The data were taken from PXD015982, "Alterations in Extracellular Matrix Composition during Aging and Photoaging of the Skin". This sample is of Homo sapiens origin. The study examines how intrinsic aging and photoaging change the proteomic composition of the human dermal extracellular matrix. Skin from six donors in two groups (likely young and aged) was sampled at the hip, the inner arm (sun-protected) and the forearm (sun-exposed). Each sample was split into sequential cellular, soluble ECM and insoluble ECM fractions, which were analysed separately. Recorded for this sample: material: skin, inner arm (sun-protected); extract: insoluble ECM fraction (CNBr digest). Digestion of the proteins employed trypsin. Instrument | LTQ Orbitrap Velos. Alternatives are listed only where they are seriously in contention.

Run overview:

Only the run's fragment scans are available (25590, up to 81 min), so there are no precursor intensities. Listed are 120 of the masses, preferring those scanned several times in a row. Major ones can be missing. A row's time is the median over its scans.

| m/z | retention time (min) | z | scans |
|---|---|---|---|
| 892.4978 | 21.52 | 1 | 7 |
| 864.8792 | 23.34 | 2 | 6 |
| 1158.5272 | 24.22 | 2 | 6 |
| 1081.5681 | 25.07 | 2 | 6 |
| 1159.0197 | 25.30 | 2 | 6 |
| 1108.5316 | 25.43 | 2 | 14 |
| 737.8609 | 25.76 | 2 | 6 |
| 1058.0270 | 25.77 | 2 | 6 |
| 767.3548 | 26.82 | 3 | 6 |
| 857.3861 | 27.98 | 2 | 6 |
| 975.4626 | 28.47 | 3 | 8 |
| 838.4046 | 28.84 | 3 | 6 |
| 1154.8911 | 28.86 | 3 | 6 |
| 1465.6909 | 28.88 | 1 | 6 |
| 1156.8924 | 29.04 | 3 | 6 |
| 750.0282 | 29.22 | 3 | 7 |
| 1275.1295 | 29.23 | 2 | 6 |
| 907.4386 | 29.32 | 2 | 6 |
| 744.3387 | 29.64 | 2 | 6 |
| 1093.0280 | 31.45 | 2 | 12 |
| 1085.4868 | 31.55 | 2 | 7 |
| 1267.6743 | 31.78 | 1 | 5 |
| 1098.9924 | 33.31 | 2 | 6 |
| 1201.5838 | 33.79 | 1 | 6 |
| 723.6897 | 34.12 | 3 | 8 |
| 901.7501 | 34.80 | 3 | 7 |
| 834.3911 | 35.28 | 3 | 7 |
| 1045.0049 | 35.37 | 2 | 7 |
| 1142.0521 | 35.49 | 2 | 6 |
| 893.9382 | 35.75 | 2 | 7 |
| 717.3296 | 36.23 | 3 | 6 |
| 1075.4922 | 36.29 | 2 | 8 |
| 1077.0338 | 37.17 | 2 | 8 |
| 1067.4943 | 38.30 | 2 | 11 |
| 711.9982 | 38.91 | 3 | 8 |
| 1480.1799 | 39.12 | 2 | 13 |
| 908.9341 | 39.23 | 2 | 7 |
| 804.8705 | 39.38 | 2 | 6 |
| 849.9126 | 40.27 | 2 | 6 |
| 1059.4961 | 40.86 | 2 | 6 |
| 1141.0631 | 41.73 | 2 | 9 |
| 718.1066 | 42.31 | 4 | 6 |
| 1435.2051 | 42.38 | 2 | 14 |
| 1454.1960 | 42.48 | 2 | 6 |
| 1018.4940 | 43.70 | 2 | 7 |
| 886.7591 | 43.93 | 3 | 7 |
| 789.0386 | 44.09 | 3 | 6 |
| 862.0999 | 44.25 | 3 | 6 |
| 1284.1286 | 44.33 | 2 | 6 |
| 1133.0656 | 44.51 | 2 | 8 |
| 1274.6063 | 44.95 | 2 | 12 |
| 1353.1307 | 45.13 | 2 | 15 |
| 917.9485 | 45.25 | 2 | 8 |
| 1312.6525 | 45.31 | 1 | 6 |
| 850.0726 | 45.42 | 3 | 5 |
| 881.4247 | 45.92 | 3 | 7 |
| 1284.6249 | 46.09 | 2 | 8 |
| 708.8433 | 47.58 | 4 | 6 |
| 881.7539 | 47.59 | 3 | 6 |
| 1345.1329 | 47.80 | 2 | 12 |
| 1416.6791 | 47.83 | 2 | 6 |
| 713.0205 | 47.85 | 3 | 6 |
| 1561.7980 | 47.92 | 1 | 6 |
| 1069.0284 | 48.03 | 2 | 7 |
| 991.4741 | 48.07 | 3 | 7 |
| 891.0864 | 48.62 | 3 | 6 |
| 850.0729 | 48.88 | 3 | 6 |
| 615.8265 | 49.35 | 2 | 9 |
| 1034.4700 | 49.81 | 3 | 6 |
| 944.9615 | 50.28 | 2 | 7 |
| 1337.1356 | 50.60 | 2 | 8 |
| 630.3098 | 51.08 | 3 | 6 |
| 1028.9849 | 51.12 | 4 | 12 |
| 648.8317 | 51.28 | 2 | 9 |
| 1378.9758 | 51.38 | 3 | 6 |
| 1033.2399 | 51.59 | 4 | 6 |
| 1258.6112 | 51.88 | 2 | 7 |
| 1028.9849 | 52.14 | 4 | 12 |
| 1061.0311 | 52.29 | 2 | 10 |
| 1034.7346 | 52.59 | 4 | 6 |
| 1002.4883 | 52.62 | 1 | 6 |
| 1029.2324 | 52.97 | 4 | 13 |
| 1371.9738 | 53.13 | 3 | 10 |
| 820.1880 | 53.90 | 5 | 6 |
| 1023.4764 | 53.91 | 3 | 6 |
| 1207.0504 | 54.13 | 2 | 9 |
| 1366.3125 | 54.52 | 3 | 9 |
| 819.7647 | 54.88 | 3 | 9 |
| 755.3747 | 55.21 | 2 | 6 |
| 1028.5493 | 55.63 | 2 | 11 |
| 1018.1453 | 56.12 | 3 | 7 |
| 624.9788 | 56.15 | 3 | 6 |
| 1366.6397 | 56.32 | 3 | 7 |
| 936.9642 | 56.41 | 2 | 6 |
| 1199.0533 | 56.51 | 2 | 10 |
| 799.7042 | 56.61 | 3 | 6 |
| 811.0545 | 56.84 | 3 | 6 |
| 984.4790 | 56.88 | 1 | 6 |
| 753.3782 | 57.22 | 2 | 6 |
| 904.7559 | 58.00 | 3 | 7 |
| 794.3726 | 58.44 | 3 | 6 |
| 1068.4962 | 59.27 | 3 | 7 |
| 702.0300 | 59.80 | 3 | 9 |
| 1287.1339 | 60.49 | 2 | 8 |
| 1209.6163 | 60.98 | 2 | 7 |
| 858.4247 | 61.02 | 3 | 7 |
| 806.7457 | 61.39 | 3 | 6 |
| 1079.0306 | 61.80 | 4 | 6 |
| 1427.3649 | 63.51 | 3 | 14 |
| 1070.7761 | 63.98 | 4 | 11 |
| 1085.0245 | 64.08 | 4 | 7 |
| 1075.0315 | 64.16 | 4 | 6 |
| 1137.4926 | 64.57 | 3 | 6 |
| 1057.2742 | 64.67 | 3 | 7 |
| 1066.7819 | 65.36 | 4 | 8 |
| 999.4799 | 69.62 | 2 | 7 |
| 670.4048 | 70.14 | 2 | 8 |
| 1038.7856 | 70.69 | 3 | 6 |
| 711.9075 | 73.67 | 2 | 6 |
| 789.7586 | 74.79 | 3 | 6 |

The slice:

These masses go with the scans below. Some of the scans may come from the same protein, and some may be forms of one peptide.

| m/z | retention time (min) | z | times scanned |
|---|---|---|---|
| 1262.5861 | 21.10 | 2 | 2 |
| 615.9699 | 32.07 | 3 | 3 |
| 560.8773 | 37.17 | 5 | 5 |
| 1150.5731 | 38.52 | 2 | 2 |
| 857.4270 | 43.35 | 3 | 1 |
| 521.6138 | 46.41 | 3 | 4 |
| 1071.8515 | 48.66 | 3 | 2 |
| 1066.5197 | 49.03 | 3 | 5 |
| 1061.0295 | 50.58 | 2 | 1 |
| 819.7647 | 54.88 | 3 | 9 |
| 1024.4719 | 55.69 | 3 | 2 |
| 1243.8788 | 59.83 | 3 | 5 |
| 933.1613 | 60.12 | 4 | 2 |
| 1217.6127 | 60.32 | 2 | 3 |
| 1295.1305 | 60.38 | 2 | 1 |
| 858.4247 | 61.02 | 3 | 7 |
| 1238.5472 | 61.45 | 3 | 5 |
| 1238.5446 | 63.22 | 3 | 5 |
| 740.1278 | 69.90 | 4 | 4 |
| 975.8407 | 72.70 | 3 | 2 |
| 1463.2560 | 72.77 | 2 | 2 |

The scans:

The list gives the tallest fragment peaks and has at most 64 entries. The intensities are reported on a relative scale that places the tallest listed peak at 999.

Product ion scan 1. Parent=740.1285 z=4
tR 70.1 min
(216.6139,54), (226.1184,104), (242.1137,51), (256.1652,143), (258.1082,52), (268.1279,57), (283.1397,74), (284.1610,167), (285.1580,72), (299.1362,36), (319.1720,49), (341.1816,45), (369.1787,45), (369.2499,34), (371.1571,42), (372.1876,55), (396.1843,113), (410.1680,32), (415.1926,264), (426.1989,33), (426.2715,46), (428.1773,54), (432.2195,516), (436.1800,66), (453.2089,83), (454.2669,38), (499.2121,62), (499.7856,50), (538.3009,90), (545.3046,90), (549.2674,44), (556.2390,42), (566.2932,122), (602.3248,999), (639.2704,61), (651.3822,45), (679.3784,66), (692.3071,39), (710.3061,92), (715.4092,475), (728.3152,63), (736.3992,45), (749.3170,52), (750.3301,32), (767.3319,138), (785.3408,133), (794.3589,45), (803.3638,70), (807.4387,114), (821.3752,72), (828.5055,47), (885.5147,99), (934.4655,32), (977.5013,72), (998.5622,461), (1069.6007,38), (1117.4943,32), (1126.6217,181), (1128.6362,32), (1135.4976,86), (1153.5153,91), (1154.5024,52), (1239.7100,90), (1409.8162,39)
Ions assigned: 319.17 y3, 432.22 y4, 216.61 y4 2+, 545.30 y5, 602.32 y6, 715.41 y7, 885.51 y9, 998.56 y10, 499.79 y10 2+, 1069.60 y11, 1126.62 y12, 1239.71 y13, 1409.82 y15, 242.11 b3, 299.14 b4, 428.18 b5, 499.21 b6, 556.24 b7, 728.32 b9, 785.34 b10, 1153.52 b14, 415.19 y4-NH3, 410.17 b5-H2O, 639.27 b8-H2O, 710.31 b9-H2O, 767.33 b10-H2O, 1135.50 b14-H2O, 226.12 internal PQ, 258.11 internal GEA, 268.13 internal GPP[Oxidation], 283.14 internal GPQ, 284.16 internal P[Oxidation]GI, 341.18 internal GLP[Oxidation]G, 369.18 internal PP[Oxidation]GT, 371.16 internal PSGE, 453.21 internal P[Oxidation]GPQG, 454.27 internal P[Oxidation]GILG, 566.29 internal P[Oxidation]GPQGL
Proposed sequence: GPSGEAGTAGPP[Oxidation]GTP[Oxidation]GPQGLLGAP[Oxidation]GILGLP[Oxidation]GSR (65%)

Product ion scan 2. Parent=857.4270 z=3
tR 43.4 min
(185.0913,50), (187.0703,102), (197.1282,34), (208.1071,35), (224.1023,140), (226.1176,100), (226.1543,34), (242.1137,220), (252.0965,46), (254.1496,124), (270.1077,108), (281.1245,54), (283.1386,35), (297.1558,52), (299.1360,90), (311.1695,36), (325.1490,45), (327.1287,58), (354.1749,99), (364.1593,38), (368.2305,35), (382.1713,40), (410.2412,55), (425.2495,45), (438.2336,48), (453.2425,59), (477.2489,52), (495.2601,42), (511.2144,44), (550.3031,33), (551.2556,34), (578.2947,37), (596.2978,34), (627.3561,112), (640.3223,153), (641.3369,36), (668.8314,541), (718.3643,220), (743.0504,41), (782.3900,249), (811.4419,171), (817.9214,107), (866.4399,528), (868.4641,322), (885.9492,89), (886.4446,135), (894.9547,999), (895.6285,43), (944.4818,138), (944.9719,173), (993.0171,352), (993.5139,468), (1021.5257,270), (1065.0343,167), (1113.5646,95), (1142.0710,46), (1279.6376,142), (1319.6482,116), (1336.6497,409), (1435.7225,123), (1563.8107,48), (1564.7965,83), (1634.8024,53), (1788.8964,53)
Ions assigned: no assignments
Proposed sequence: no confident match

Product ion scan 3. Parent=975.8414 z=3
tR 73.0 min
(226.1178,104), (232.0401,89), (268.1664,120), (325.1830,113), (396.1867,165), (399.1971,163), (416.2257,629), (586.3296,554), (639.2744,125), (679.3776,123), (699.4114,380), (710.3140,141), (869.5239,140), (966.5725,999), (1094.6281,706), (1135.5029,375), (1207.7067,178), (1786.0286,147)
Ions assigned: 416.23 y4, 586.33 y6, 699.41 y7, 869.52 y9, 966.57 y10, 1094.63 y12, 1207.71 y13, 399.20 y4-NH3, 639.27 b8-H2O, 710.31 b9-H2O, 1135.50 b14-H2O, 226.12 internal PQ, 268.17 internal PGI, 396.19 internal P[Oxidation]GPQ
Proposed sequence: GPSGEAGTAGPP[Oxidation]GTP[Oxidation]GPQGLLGAPGILGLPGSR (35%)

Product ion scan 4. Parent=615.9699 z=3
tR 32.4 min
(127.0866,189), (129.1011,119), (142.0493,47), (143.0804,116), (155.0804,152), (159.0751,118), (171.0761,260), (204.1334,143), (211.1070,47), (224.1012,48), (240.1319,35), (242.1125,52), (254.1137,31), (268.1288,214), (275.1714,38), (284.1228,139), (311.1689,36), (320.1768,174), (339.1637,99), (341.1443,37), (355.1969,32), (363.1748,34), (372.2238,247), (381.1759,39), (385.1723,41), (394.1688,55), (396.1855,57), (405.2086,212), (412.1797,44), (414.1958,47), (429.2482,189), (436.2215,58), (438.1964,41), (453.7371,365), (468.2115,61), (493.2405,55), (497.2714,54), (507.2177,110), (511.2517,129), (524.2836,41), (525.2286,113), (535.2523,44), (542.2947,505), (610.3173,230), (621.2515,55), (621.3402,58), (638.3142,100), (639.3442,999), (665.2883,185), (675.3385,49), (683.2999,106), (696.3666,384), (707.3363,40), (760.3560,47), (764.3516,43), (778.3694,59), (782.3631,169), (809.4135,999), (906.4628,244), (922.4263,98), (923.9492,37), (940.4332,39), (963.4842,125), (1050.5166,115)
Ions assigned: 204.13 y2, 275.17 y3, 372.22 y4, 429.25 y5, 542.29 y6, 639.34 y7, 320.18 y7 2+, 696.37 y8, 809.41 y9, 405.21 y9 2+, 906.46 y10, 453.74 y10 2+, 963.48 y11, 1050.52 y12, 159.08 b2, 385.17 b4, 683.30 b8, 940.43 b11, 129.10 y1-H2O, 355.20 y4-NH3, 254.11 b3-H2O, 665.29 b8-H2O, 778.37 b9-H2O, 922.43 b11-H2O, 127.09 internal GP-CO, 143.08 internal GP[Oxidation]-CO, 155.08 internal GP, 171.08 internal GP[Oxidation], 211.11 internal PP[Oxidation], 224.10 internal GPS-H2O, 242.11 internal GPS, 268.13 internal P[Oxidation]GP, 284.12 internal GP[Oxidation]P[Oxidation], 339.16 internal P[Oxidation]GPA, 341.14 internal GP[Oxidation]P[Oxidation]G, 381.18 internal P[Oxidation]P[Oxidation]GP, 396.19 internal P[Oxidation]GPAG, 412.18 internal P[Oxidation]GPSG, 436.22 internal PP[Oxidation]GPA, 438.20 internal P[Oxidation]GPP[Oxidation]G, 468.21 internal P[Oxidation]P[Oxidation]GPS, 493.24 internal PP[Oxidation]GPAG, 525.23 internal P[Oxidation]P[Oxidation]GPSG, 535.25 internal PP[Oxidation]GPP[Oxidation]G
Proposed sequence: TGP[Oxidation]P[Oxidation]GPSGISGPP[Oxidation]GPP[Oxidation]GPAGK (65%); or TGPP[Oxidation]GP[Oxidation]SGISGPP[Oxidation]GPP[Oxidation]GPAGK (5%)

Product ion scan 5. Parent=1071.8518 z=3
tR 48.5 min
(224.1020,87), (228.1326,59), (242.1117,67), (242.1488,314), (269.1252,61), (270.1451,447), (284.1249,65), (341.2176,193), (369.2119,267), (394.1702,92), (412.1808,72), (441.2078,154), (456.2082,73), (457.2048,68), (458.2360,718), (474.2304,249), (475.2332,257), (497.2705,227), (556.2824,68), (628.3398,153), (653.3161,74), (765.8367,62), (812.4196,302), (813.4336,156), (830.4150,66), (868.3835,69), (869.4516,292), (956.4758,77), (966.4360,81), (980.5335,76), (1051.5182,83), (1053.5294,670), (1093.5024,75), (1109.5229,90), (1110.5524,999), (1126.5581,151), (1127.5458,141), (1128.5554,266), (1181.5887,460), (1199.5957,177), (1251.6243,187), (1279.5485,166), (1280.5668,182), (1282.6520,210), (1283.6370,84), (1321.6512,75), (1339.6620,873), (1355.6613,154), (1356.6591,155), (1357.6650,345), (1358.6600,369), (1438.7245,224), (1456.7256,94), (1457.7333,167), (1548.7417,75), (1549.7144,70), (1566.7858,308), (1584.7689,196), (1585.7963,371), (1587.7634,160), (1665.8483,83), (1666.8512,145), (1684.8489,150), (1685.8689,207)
Ions assigned: 458.24 y4, 628.34 y6, 812.42 y8, 869.45 y9, 956.48 y10, 1053.53 y11, 1110.55 y12, 1181.59 y13, 1282.65 y14, 1339.66 y15, 1438.72 y16, 1566.79 y18, 1665.85 y19, 242.11 b3, 412.18 b5, 1093.50 b12, 1279.55 b14, 441.21 y4-NH3, 1321.65 y15-H2O, 224.10 b3-H2O, 394.17 b5-H2O, 765.84 b17-H2O 2+, 228.13 internal VGA, 270.15 internal P[Oxidation]GV, 284.12 internal GP[Oxidation]P[Oxidation], 369.21 internal P[Oxidation]GVV, 497.27 internal P[Oxidation]GVVGA, 1666.85 y19 isotope
Proposed sequence: GPSGP[Oxidation]P[Oxidation]GPDGNKGEP[Oxidation]GVVGAVGTAGPSGPSGLPGER (35%)

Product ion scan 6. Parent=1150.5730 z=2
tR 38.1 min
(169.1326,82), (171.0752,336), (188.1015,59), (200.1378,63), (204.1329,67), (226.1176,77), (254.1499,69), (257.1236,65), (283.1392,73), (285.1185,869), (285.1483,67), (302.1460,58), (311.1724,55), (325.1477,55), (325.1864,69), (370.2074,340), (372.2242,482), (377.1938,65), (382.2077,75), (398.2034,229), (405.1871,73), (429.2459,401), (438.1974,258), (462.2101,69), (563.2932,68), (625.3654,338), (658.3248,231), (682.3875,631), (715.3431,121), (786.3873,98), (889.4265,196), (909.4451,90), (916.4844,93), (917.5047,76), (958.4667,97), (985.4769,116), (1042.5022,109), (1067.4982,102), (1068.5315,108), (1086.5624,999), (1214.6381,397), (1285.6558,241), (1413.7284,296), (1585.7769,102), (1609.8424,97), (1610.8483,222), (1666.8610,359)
Ions assigned: 204.13 y2, 372.22 y4, 429.25 y5, 625.37 y7, 682.39 y8, 916.48 y10, 1086.56 y12, 1214.64 y14, 1285.66 y15, 1413.73 y17, 1068.53 b12-H2O, 171.08 internal P[Oxidation]G, 226.12 internal GPA, 254.15 internal GPV, 257.12 internal GAAG, 283.14 internal GPAG, 285.12 internal P[Oxidation]GN, 311.17 internal GPVG, 325.19 internal VGPA, 398.20 internal P[Oxidation]GNI, 405.19 internal P[Oxidation]GPH, 462.21 internal P[Oxidation]GPHG
Proposed sequence: GYP[Oxidation]GNIGP[Oxidation]VGAAGAP[Oxidation]GPHGPVGPAGK (35%)

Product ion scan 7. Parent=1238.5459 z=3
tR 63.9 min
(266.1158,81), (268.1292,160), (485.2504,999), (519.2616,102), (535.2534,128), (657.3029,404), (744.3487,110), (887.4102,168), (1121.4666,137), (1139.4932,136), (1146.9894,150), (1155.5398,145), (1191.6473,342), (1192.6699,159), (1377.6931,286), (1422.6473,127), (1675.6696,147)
Ions assigned: 485.25 y3, 657.30 y5, 1139.49 y9, 1675.67 y15, 1146.99 y22 2+, 887.41 b10, 1121.47 y9-H2O, 266.12 b3-NH3, 268.13 internal GPP[Oxidation], 535.25 internal PP[Oxidation]GPP[Oxidation]G
Proposed sequence: GPQGHQGPAGPP[Oxidation]GPP[Oxidation]GP[Oxidation]PGPPGVSGGGYDFGYDGDFYR (10%); or GPQGHQGPAGP[Oxidation]P[Oxidation]GPPGPP[Oxidation]GPPGVSGGGYDFGYDGDFYR (10%); or GPQGHQGPAGP[Oxidation]P[Oxidation]GPPGPPGPP[Oxidation]GVSGGGYDFGYDGDFYR (10%)

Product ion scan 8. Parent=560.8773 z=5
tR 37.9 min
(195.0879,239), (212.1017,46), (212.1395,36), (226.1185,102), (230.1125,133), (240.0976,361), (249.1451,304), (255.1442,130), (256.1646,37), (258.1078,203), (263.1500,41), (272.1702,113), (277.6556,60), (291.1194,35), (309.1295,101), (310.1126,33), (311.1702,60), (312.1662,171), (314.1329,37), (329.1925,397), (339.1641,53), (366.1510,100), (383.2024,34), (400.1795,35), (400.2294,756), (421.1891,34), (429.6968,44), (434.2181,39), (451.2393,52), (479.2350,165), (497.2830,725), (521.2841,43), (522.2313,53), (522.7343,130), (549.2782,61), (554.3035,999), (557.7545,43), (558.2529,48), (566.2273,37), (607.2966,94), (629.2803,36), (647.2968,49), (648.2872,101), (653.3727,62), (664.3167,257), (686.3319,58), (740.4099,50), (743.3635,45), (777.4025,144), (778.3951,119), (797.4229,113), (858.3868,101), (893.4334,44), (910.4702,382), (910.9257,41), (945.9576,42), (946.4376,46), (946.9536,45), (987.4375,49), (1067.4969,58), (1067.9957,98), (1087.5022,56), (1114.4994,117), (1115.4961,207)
Ions assigned: 272.17 y2, 329.19 y3, 400.23 y4, 497.28 y5, 249.15 y5 2+, 554.30 y6, 277.66 y6 2+, 653.37 y7, 740.41 y8, 797.42 y9, 910.47 y10, 195.09 b2, 309.13 b3, 366.15 b4, 479.24 b5, 607.30 b6, 664.32 b7, 777.40 b8, 945.96 b20 2+, 255.14 y2-NH3, 312.17 y3-NH3, 383.20 y4-NH3, 946.95 y21-H2O 2+, 291.12 b3-H2O, 647.30 b7-NH3, 451.24 a5, 226.12 internal GPA, 240.10 internal P[Oxidation]GS-H2O, 258.11 internal P[Oxidation]GS, 310.11 internal HGD, 549.28 internal P[Oxidation]GIAGH
Proposed sequence: GHNGLQGLP[Oxidation]GIAGHHGDQGAP[Oxidation]GSVGPAGPR (65%)

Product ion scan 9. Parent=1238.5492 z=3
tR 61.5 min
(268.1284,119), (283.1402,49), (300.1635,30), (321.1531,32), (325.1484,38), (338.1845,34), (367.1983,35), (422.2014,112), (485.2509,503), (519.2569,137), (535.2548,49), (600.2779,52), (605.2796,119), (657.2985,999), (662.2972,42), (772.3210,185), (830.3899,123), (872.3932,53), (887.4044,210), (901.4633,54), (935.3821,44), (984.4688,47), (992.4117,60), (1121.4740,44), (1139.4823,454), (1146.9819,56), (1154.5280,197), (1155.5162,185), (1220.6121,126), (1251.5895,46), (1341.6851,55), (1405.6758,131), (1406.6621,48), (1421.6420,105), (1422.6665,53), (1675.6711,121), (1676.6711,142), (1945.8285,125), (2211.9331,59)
Ions assigned: 338.18 y2, 485.25 y3, 600.28 y4, 657.30 y5, 772.32 y6, 935.38 y7, 992.41 y8, 1139.48 y9, 1675.67 y15, 2211.93 y21, 283.14 b3, 605.28 b6, 662.30 b7, 830.39 b9, 887.40 b10, 984.47 b11, 1154.53 b13, 1251.59 b14, 1405.68 b16, 321.15 y2-NH3, 1121.47 y9-H2O, 268.13 internal GPP[Oxidation], 325.15 internal GPP[Oxidation]G, 367.20 internal PP[Oxidation]GV, 422.20 internal P[Oxidation]GPPG, 519.26 internal PP[Oxidation]GPPG, 535.25 internal PP[Oxidation]GPP[Oxidation]G, 1676.67 y15 isotope
Proposed sequence: GPQGHQGPAGPP[Oxidation]GPPGPP[Oxidation]GPP[Oxidation]GVSGGGYDFGYDGDFYR (35%); or GPQGHQGPAGPP[Oxidation]GPP[Oxidation]GPP[Oxidation]GPPGVSGGGYDFGYDGDFYR (35%)

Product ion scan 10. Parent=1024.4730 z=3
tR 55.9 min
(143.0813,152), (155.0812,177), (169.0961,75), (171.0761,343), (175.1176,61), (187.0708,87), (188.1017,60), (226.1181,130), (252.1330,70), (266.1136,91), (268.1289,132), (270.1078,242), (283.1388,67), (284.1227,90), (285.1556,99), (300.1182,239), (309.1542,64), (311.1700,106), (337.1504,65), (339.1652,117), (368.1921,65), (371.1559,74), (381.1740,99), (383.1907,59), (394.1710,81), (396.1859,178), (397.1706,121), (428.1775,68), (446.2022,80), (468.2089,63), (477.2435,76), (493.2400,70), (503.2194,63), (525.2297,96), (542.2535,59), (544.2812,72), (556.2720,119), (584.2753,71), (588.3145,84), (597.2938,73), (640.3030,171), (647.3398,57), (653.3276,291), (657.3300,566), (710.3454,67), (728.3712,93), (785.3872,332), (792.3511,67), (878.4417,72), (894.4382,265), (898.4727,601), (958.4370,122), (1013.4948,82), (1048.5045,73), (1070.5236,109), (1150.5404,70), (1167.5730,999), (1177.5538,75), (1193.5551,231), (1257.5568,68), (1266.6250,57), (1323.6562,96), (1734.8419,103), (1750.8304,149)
Ions assigned: no assignments
Proposed sequence: unidentified

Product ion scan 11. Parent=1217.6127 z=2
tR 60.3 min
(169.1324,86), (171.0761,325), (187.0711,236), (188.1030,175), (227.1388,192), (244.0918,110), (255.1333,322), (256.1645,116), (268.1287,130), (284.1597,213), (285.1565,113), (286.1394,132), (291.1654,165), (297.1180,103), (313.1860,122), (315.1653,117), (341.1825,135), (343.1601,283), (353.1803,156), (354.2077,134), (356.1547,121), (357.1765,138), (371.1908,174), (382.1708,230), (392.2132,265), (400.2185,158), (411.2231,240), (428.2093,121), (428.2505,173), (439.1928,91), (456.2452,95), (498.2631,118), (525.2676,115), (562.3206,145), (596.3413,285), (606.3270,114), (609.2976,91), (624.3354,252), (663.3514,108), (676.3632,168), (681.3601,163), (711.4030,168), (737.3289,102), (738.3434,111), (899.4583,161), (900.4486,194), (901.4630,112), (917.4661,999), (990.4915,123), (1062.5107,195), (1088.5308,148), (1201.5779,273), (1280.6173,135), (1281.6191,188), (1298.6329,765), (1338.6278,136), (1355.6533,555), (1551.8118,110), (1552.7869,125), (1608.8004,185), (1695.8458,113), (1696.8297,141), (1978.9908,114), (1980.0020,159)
Ions assigned: no assignments
Proposed sequence: not identified

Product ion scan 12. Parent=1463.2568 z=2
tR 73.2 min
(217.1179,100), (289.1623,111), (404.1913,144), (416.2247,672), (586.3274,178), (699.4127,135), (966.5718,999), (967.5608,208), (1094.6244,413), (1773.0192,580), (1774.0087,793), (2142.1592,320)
Ions assigned: 416.22 y4, 586.33 y6, 699.41 y7, 966.57 y10, 1094.62 y12, 1773.02 y19, 1774.01 y19 isotope
Proposed sequence: GPSGEAGTAGPP[Oxidation]GTP[Oxidation]GPQGLLGAPGILGLPGSR (30%)

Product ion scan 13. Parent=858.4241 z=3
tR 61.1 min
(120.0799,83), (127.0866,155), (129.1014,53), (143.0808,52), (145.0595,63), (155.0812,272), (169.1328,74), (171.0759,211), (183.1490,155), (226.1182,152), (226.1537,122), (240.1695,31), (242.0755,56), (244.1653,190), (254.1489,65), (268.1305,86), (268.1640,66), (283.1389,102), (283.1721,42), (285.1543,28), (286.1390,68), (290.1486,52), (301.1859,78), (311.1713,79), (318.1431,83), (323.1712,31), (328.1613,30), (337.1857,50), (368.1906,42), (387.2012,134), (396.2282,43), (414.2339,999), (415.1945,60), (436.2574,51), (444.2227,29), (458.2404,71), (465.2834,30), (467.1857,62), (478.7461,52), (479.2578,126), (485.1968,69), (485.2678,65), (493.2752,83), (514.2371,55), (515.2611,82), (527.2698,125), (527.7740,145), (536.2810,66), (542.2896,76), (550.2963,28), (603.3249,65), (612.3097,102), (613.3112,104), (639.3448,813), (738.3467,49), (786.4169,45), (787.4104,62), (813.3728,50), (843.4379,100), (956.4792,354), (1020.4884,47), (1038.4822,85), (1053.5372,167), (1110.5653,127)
Ions assigned: 244.17 y2, 301.19 y3, 414.23 y4, 485.27 y5, 542.29 y6, 639.34 y7, 786.42 y8, 843.44 y9, 956.48 y10, 478.75 y10 2+, 1053.54 y11, 527.27 y11 2+, 1110.57 y12, 145.06 b2, 813.37 b10, 1038.48 b13, 129.10 y1-H2O, 226.15 y2-H2O, 242.08 b3-H2O, 485.20 b6-H2O, 738.35 b9-H2O, 1020.49 b13-H2O, 127.09 internal GP-CO, 143.08 internal P[Oxidation]G-CO, 155.08 internal GP, 171.08 internal P[Oxidation]G, 226.12 internal GPA, 254.15 internal VGP, 268.13 internal GPP[Oxidation], 268.16 internal GPI, 283.14 internal GPAG, 311.17 internal GPVG, 318.14 internal P[Oxidation]GF, 323.17 internal PAGP, 415.19 internal PP[Oxidation]GF, 436.26 internal PAGPI, 479.26 internal PVGPAG, 493.28 internal PAGPIG, 120.08 immonium F, 527.77 y11 2+ isotope
Proposed sequence: GSDGSVGPVGPAGPIGSAGPP[Oxidation]GFPGAP[Oxidation]GPK (40%)

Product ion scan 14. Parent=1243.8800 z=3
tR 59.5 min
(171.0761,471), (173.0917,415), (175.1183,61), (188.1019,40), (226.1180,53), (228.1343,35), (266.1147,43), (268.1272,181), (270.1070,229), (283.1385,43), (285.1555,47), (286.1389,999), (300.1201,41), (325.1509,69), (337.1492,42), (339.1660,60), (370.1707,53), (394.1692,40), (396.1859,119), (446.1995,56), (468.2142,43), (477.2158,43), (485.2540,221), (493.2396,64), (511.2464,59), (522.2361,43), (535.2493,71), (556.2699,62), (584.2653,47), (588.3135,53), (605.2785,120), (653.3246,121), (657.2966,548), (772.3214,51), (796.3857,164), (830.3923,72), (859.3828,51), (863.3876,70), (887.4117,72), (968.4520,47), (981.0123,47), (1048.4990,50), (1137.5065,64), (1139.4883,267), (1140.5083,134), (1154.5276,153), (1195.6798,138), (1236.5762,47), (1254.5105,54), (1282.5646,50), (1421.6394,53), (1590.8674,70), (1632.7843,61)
Ions assigned: 175.12 y1, 485.25 y3, 657.30 y5, 772.32 y6, 1139.49 y9, 1254.51 y10, 283.14 b3, 477.22 b5, 605.28 b6, 830.39 b9, 887.41 b10, 1154.53 b13, 1421.64 b16, 266.11 b3-NH3, 1137.51 b13-NH3, 226.12 internal GPA, 268.13 internal GP[Oxidation]P, 325.15 internal GP[Oxidation]PG, 339.17 internal PAGP[Oxidation], 493.24 internal PAGP[Oxidation]PG, 511.25 internal PP[Oxidation]GVSG, 535.25 internal P[Oxidation]PGP[Oxidation]PG
Proposed sequence: GPQGHQGPAGP[Oxidation]PGP[Oxidation]PGPP[Oxidation]GPP[Oxidation]GVSGGGYDFGYDGDFYR (10%); or GPQGHQGPAGPP[Oxidation]GP[Oxidation]PGP[Oxidation]P[Oxidation]GPPGVSGGGYDFGYDGDFYR (10%); or GPQGHQGPAGP[Oxidation]PGPP[Oxidation]GP[Oxidation]P[Oxidation]GPPGVSGGGYDFGYDGDFYR (10%)

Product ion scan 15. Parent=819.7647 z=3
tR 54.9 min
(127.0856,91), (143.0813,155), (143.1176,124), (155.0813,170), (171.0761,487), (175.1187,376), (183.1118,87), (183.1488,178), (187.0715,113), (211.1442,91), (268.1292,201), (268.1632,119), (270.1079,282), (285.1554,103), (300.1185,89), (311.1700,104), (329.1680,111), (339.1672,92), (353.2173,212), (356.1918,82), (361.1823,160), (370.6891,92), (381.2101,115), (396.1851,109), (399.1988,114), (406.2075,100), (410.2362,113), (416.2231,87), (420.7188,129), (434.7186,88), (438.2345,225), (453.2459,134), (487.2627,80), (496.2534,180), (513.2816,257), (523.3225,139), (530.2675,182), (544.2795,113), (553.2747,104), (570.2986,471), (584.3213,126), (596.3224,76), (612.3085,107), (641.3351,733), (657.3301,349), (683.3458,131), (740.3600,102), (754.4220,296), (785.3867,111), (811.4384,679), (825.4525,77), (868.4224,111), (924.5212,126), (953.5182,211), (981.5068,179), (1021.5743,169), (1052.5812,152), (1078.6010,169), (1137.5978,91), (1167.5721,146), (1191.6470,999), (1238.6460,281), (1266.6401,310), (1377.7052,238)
Ions assigned: 175.12 y1, 416.22 y4, 570.30 y6, 641.34 y7, 754.42 y8, 811.44 y9, 924.52 y10, 1021.57 y11, 1078.60 y12, 1191.65 y13, 596.32 y13 2+, 1377.71 y15, 187.07 b2, 513.28 b5, 683.35 b7, 981.51 b11, 1137.60 b13, 1266.64 b14, 399.20 y4-NH3, 553.27 y6-NH3, 496.25 b5-NH3, 953.52 a11, 1238.65 a14, 127.09 internal GP-CO, 143.08 internal P[Oxidation]G-CO, 155.08 internal GP, 171.08 internal P[Oxidation]G, 183.15 internal PL-CO, 211.14 internal PL, 268.13 internal P[Oxidation]GP, 268.16 internal GPL, 285.16 internal GVAG, 300.12 internal GEP[Oxidation], 339.17 internal AGPP[Oxidation], 381.21 internal P[Oxidation]GPL, 438.23 internal P[Oxidation]GPLG
Proposed sequence: GERGLP[Oxidation]GVAGAVGEP[Oxidation]GPLGIAGPP[Oxidation]GAR (70%)

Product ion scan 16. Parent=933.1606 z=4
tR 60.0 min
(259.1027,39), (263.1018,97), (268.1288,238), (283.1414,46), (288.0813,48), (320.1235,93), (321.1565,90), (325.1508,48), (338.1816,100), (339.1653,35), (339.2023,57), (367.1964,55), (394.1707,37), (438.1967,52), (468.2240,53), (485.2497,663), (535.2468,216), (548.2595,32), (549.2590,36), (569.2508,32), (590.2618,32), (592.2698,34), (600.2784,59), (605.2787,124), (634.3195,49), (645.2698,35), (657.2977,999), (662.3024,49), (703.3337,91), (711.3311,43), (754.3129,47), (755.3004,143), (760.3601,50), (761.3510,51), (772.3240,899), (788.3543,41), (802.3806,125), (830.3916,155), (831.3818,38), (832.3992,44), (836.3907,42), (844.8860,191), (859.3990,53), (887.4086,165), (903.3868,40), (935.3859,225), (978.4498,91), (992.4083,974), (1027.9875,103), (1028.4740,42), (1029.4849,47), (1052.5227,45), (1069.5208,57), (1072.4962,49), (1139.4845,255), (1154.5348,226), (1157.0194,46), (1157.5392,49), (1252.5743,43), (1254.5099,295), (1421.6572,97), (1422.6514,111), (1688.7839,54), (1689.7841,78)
Ions assigned: 338.18 y2, 485.25 y3, 600.28 y4, 657.30 y5, 772.32 y6, 935.39 y7, 992.41 y8, 1139.48 y9, 1254.51 y10, 283.14 b3, 605.28 b6, 662.30 b7, 830.39 b9, 887.41 b10, 549.26 b12 2+, 1154.53 b13, 1421.66 b16, 711.33 b16 2+, 1688.78 b19, 844.89 b19 2+, 978.45 b22 2+, 1027.99 b23 2+, 321.16 y2-NH3, 468.22 y3-NH3, 754.31 y6-H2O, 755.30 y6-NH3, 645.27 b7-NH3, 569.25 b13-NH3 2+, 259.10 internal SGGG, 263.10 internal DF, 268.13 internal GPP[Oxidation], 288.08 internal DGD, 320.12 internal DFG, 325.15 internal GPP[Oxidation]G, 339.17 internal AGPP[Oxidation], 367.20 internal P[Oxidation]PGV, 438.20 internal P[Oxidation]GP[Oxidation]PG, 535.25 internal PP[Oxidation]GP[Oxidation]PG, 548.26 internal PQGHQ, 1422.65 b16 isotope, 1689.78 b19 isotope
Proposed sequence: GPQGHQGPAGPP[Oxidation]GP[Oxidation]PGP[Oxidation]PGP[Oxidation]PGVSGGGYDFGYDGDFYR (15%); or GPQGHQGPAGP[Oxidation]PGPP[Oxidation]GP[Oxidation]PGP[Oxidation]PGVSGGGYDFGYDGDFYR (15%); or GPQGHQGPAGP[Oxidation]PGP[Oxidation]PGPP[Oxidation]GP[Oxidation]PGVSGGGYDFGYDGDFYR (15%); or GPQGHQGPAGP[Oxidation]PGP[Oxidation]PGP[Oxidation]PGPP[Oxidation]GVSGGGYDFGYDGDFYR (15%)

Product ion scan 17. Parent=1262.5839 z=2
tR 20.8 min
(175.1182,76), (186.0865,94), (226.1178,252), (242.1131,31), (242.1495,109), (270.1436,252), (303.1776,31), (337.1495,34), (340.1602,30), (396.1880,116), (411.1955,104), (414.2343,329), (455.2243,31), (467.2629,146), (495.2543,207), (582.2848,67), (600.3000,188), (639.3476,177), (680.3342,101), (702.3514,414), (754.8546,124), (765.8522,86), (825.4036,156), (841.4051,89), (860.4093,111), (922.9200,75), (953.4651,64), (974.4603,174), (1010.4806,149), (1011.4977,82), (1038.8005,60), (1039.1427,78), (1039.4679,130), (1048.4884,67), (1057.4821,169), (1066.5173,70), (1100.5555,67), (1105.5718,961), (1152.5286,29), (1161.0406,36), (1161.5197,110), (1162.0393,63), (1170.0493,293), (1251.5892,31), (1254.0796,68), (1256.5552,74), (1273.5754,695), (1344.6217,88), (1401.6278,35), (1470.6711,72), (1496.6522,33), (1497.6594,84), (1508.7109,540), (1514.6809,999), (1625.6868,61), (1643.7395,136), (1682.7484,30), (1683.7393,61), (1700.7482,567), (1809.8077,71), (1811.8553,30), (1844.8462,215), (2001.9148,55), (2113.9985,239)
Ions assigned: no assignments
Proposed sequence: none found

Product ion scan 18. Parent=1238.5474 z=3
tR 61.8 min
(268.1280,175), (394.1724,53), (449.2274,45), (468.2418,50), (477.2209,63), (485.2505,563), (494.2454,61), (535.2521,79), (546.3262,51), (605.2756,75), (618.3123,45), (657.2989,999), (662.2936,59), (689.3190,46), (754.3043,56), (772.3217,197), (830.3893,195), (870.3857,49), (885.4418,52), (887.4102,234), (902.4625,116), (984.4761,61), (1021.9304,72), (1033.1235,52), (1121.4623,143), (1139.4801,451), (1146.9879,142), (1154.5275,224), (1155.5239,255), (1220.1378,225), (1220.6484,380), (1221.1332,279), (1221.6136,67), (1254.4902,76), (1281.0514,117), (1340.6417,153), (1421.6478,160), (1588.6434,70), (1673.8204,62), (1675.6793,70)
Ions assigned: 485.25 y3, 657.30 y5, 772.32 y6, 1139.48 y9, 1254.49 y10, 1588.64 y14, 1675.68 y15, 1146.99 y22 2+, 477.22 b5, 605.28 b6, 662.29 b7, 830.39 b9, 887.41 b10, 984.48 b11, 1154.53 b13, 1421.65 b16, 754.30 y6-H2O, 1121.46 y9-H2O, 870.39 b10-NH3, 449.23 a5, 268.13 internal GPP[Oxidation], 535.25 internal PP[Oxidation]GPP[Oxidation]G, 1155.52 b13 isotope
Proposed sequence: GPQGHQGPAGPP[Oxidation]GPP[Oxidation]GP[Oxidation]PGPPGVSGGGYDFGYDGDFYR (10%); or GPQGHQGPAGPP[Oxidation]GP[Oxidation]PGPP[Oxidation]GPPGVSGGGYDFGYDGDFYR (10%); or GPQGHQGPAGPP[Oxidation]GP[Oxidation]PGPPGPP[Oxidation]GVSGGGYDFGYDGDFYR (10%)

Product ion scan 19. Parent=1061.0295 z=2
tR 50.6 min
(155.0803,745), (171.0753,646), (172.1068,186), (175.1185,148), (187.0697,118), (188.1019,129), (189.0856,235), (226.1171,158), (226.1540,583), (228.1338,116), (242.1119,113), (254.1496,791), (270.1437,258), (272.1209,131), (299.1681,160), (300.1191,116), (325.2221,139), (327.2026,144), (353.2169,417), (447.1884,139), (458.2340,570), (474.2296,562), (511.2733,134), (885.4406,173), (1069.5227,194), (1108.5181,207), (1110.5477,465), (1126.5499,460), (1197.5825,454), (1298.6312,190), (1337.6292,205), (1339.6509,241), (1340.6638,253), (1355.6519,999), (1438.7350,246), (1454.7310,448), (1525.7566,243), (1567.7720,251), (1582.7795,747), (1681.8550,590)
Ions assigned: 175.12 y1, 474.23 y4, 885.44 y9, 1069.52 y11, 1126.55 y12, 1197.58 y13, 1298.63 y14, 1355.65 y15, 1454.73 y16, 1525.76 y17, 1582.78 y18, 1681.86 y19, 187.07 b2, 155.08 internal PG, 171.08 internal P[Oxidation]G, 226.12 internal AGP, 228.13 internal VGA, 242.11 internal GPS, 254.15 internal PGV, 300.12 internal P[Oxidation]GE, 327.20 internal VVGA, 353.22 internal PGVV
Proposed sequence: GEPGVVGAVGTAGPSGPSGLP[Oxidation]GER (70%)

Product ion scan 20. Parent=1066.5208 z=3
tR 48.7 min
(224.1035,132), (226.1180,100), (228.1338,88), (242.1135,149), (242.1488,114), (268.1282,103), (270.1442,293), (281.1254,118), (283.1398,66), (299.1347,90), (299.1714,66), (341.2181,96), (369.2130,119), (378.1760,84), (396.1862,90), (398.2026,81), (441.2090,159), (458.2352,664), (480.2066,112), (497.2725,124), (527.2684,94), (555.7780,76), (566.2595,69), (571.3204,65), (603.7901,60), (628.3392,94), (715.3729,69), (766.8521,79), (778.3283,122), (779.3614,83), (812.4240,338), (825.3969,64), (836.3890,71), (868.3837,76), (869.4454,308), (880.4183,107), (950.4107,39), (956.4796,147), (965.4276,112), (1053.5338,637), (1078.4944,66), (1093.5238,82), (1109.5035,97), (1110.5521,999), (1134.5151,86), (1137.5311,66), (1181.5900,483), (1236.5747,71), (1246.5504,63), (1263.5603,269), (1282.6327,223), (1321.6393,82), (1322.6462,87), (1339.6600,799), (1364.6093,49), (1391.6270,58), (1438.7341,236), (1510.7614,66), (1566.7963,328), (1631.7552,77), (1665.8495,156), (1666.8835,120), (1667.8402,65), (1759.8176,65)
Ions assigned: 458.24 y4, 571.32 y5, 628.34 y6, 715.37 y7, 812.42 y8, 869.45 y9, 956.48 y10, 1053.53 y11, 527.27 y11 2+, 1110.55 y12, 555.78 y12 2+, 1181.59 y13, 1282.63 y14, 1339.66 y15, 1438.73 y16, 1566.80 y18, 1665.85 y19, 242.11 b3, 299.13 b4, 396.19 b5, 566.26 b7, 778.33 b9, 1134.52 b13, 1263.56 b14, 766.85 b17 2+, 1631.76 b18, 1759.82 b20, 880.42 b20 2+, 441.21 y4-NH3, 398.20 y8-NH3 2+, 1093.52 y12-NH3, 1321.64 y15-H2O, 1322.65 y15-NH3, 224.10 b3-H2O, 281.13 b4-H2O, 378.18 b5-H2O, 836.39 b19-NH3 2+, 226.12 internal AGP, 228.13 internal VGA, 268.13 internal GPP[Oxidation], 270.14 internal P[Oxidation]GV, 369.21 internal P[Oxidation]GVV, 480.21 internal PP[Oxidation]GPD, 497.27 internal P[Oxidation]GVVGA
Proposed sequence: GPSGPP[Oxidation]GPDGNKGEP[Oxidation]GVVGAVGTAGPSGPSGLPGER (75%)

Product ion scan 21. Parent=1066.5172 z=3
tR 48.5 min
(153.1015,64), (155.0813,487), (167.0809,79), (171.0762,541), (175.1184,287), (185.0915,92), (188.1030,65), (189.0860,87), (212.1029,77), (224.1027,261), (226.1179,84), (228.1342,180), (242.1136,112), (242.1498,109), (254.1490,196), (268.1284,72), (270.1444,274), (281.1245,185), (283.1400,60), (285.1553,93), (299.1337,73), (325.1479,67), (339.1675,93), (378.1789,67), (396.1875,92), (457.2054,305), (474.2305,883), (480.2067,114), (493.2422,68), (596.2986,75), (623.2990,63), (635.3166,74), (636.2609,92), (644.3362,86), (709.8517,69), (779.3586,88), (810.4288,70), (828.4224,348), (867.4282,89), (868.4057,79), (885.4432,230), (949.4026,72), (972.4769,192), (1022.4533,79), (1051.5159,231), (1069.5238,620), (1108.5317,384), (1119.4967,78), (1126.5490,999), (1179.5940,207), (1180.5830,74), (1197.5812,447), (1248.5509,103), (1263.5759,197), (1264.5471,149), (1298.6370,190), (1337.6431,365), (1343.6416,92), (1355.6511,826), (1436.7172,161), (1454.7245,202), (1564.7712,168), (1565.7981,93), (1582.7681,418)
Ions assigned: 175.12 y1, 474.23 y4, 644.34 y6, 828.42 y8, 885.44 y9, 972.48 y10, 1069.52 y11, 1126.55 y12, 1197.58 y13, 1298.64 y14, 1355.65 y15, 1454.72 y16, 1582.77 y18, 155.08 b2, 242.11 b3, 299.13 b4, 396.19 b5, 949.40 b11, 457.21 y4-NH3, 285.16 y5-H2O 2+, 867.43 y9-H2O, 868.41 y9-NH3, 1051.52 y11-H2O, 1108.53 y12-H2O, 1337.64 y15-H2O, 1436.72 y16-H2O, 1564.77 y18-H2O, 224.10 b3-H2O, 281.12 b4-H2O, 378.18 b5-H2O, 167.08 internal PS-H2O, 171.08 internal P[Oxidation]G, 185.09 internal PS, 226.12 internal AGP, 228.13 internal VGA, 254.15 internal PGV, 268.13 internal GPP[Oxidation], 325.15 internal GPP[Oxidation]G, 339.17 internal PSGP, 480.21 internal PP[Oxidation]GPD
Proposed sequence: GPSGPP[Oxidation]GPDGNKGEPGVVGAVGTAGPSGPSGLP[Oxidation]GER (65%); or GPSGPPGP[Oxidation]DGNKGEPGVVGAVGTAGPSGPSGLP[Oxidation]GER (10%)

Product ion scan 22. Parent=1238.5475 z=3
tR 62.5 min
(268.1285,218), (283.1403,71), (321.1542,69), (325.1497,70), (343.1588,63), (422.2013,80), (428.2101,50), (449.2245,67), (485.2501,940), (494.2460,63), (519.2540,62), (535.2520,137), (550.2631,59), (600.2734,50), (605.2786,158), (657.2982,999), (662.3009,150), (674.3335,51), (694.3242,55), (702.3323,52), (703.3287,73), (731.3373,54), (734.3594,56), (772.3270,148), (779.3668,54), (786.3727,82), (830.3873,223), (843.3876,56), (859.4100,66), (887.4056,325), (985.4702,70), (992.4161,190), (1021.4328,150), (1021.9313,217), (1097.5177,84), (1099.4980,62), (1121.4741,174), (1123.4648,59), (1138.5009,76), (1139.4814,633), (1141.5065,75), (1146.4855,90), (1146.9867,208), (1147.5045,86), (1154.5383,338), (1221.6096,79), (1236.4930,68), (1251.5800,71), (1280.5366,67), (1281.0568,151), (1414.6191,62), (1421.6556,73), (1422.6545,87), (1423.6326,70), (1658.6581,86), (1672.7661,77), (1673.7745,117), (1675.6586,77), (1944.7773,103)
Ions assigned: 485.25 y3, 600.27 y4, 657.30 y5, 772.33 y6, 992.42 y8, 1139.48 y9, 1675.66 y15, 1944.78 y18, 1021.43 y19 2+, 1146.99 y22 2+, 1280.54 y25 2+, 283.14 b3, 605.28 b6, 662.30 b7, 830.39 b9, 887.41 b10, 1097.52 b12, 1154.54 b13, 1251.58 b14, 1421.66 b16, 1672.77 b19, 321.15 y2-NH3, 1121.47 y9-H2O, 1236.49 y10-H2O, 1658.66 y15-NH3, 1138.50 y22-NH3 2+, 702.33 b16-H2O 2+, 859.41 a10, 268.13 internal GPP[Oxidation], 325.15 internal GPP[Oxidation]G, 422.20 internal P[Oxidation]GPPG, 519.25 internal PP[Oxidation]GPPG, 535.25 internal PP[Oxidation]GPP[Oxidation]G, 1021.93 y19 2+ isotope, 1422.65 b16 isotope, 1673.77 b19 isotope
Proposed sequence: GPQGHQGPAGPP[Oxidation]GPP[Oxidation]GPPGPP[Oxidation]GVSGGGYDFGYDGDFYR (35%)

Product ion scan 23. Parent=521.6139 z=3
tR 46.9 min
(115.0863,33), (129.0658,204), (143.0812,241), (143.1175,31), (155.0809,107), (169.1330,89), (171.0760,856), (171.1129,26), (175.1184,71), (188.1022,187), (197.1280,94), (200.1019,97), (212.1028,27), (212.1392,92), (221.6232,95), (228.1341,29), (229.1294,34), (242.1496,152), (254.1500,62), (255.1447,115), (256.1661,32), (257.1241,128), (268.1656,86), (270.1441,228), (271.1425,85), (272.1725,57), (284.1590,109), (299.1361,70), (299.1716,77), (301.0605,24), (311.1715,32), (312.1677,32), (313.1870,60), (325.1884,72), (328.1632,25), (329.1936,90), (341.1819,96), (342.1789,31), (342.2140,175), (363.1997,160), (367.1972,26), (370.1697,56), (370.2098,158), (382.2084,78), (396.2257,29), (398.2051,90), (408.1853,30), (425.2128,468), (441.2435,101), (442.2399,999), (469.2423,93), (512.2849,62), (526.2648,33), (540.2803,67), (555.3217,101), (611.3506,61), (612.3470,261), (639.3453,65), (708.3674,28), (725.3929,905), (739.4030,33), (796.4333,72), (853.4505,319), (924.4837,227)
Ions assigned: 175.12 y1, 272.17 y2, 329.19 y3, 442.24 y4, 221.62 y4 2+, 555.32 y5, 612.35 y6, 725.39 y7, 363.20 y7 2+, 796.43 y8, 853.45 y9, 924.48 y10, 512.28 y11 2+, 129.07 b2, 200.10 b3, 257.12 b4, 370.21 b5, 540.28 b7, 639.35 b8, 255.14 y2-NH3, 312.17 y3-NH3, 425.21 y4-NH3, 708.37 y7-NH3, 229.13 a4, 342.21 a5, 611.35 a8, 115.09 internal AA-CO, 143.08 internal AA, 143.12 internal GL-CO, 155.08 internal GP, 171.08 internal P[Oxidation]G, 171.11 internal GL, 228.13 internal GVA, 242.15 internal AGL, 270.14 internal P[Oxidation]GV, 284.16 internal GLP[Oxidation], 299.14 internal GAP[Oxidation]G, 299.17 internal VAGA, 313.19 internal AAGL, 341.18 internal GLP[Oxidation]G, 398.21 internal P[Oxidation]GVAG, 469.24 internal P[Oxidation]GVAGA
Proposed sequence: GAAGLP[Oxidation]GVAGAP[Oxidation]GLP[Oxidation]GPR (75%)

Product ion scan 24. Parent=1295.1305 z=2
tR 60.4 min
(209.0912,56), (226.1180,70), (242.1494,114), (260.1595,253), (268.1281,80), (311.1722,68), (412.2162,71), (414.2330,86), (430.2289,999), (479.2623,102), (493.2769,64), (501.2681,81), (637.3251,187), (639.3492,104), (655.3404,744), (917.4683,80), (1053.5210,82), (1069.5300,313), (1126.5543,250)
Ions assigned: 260.16 y2, 430.23 y4, 501.27 y5, 655.34 y7, 1069.53 y11, 1126.55 y12, 917.47 y21 2+, 242.15 y2-H2O, 412.22 y4-H2O, 226.12 internal GPA, 268.13 internal GPP[Oxidation], 311.17 internal GPVG, 479.26 internal PVGPAG, 493.28 internal PAGPIG
Proposed sequence: GSDGSVGPVGPAGPIGSAGPP[Oxidation]GFPGAP[Oxidation]GP[Oxidation]K (35%)

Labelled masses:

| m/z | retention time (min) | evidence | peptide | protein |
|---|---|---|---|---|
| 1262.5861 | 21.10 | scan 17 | unlabelled | - |
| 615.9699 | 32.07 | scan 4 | TGP[Oxidation]P[Oxidation]GPSGISGPP[Oxidation]GPP[Oxidation]GPAGK (uncertain) | COL1A2, if the peptide is right |
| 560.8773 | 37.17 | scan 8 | GHNGLQGLP[Oxidation]GIAGHHGDQGAP[Oxidation]GSVGPAGPR (uncertain) | COL1A2, if the peptide is right |
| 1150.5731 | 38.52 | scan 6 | GYP[Oxidation]GNIGP[Oxidation]VGAAGAP[Oxidation]GPHGPVGPAGK (only a guess) | COL1A2, if the peptide is right |
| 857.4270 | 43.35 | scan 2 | unlabelled | - |
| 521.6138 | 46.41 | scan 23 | GAAGLP[Oxidation]GVAGAP[Oxidation]GLP[Oxidation]GPR (uncertain) | COL1A2, if the peptide is right |
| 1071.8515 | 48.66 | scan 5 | GPSGP[Oxidation]P[Oxidation]GPDGNKGEP[Oxidation]GVVGAVGTAGPSGPSGLPGER (only a guess) | COL1A2, if the peptide is right |
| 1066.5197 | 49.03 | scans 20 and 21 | GPSGPP[Oxidation]GPDGNKGEP[Oxidation]GVVGAVGTAGPSGPSGLPGER (uncertain) | COL1A2, if the peptide is right |
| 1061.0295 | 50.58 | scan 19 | GEPGVVGAVGTAGPSGPSGLP[Oxidation]GER (uncertain) | COL1A2, if the peptide is right |
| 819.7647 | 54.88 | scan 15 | GERGLP[Oxidation]GVAGAVGEP[Oxidation]GPLGIAGPP[Oxidation]GAR (uncertain) | COL1A2, if the peptide is right |
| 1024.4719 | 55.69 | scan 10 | unlabelled | - |
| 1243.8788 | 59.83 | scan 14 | GPQGHQGPAGP[Oxidation]PGP[Oxidation]PGPP[Oxidation]GPP[Oxidation]GVSGGGYDFGYDGDFYR (only a guess) | COL1A2, if the peptide is right |
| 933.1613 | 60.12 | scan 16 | GPQGHQGPAGPP[Oxidation]GP[Oxidation]PGP[Oxidation]PGP[Oxidation]PGVSGGGYDFGYDGDFYR (only a guess) | COL1A2, if the peptide is right |
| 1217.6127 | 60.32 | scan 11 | unlabelled | - |
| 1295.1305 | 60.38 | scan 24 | GSDGSVGPVGPAGPIGSAGPP[Oxidation]GFPGAP[Oxidation]GP[Oxidation]K (only a guess) | COL1A2, if the peptide is right |
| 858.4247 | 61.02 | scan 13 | GSDGSVGPVGPAGPIGSAGPP[Oxidation]GFPGAP[Oxidation]GPK (only a guess) | COL1A2, if the peptide is right |
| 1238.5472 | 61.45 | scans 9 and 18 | GPQGHQGPAGPP[Oxidation]GPPGPP[Oxidation]GPP[Oxidation]GVSGGGYDFGYDGDFYR (only a guess) | COL1A2, if the peptide is right |
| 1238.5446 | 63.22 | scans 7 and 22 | GPQGHQGPAGPP[Oxidation]GPP[Oxidation]GPPGPP[Oxidation]GVSGGGYDFGYDGDFYR (only a guess) | COL1A2, if the peptide is right |
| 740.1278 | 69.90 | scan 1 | GPSGEAGTAGPP[Oxidation]GTP[Oxidation]GPQGLLGAP[Oxidation]GILGLP[Oxidation]GSR (uncertain) | COL1A2, if the peptide is right |
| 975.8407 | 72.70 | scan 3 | GPSGEAGTAGPP[Oxidation]GTP[Oxidation]GPQGLLGAPGILGLPGSR (only a guess) | COL1A2, if the peptide is right |
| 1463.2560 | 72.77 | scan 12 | GPSGEAGTAGPP[Oxidation]GTP[Oxidation]GPQGLLGAPGILGLPGSR (only a guess) | COL1A2, if the peptide is right |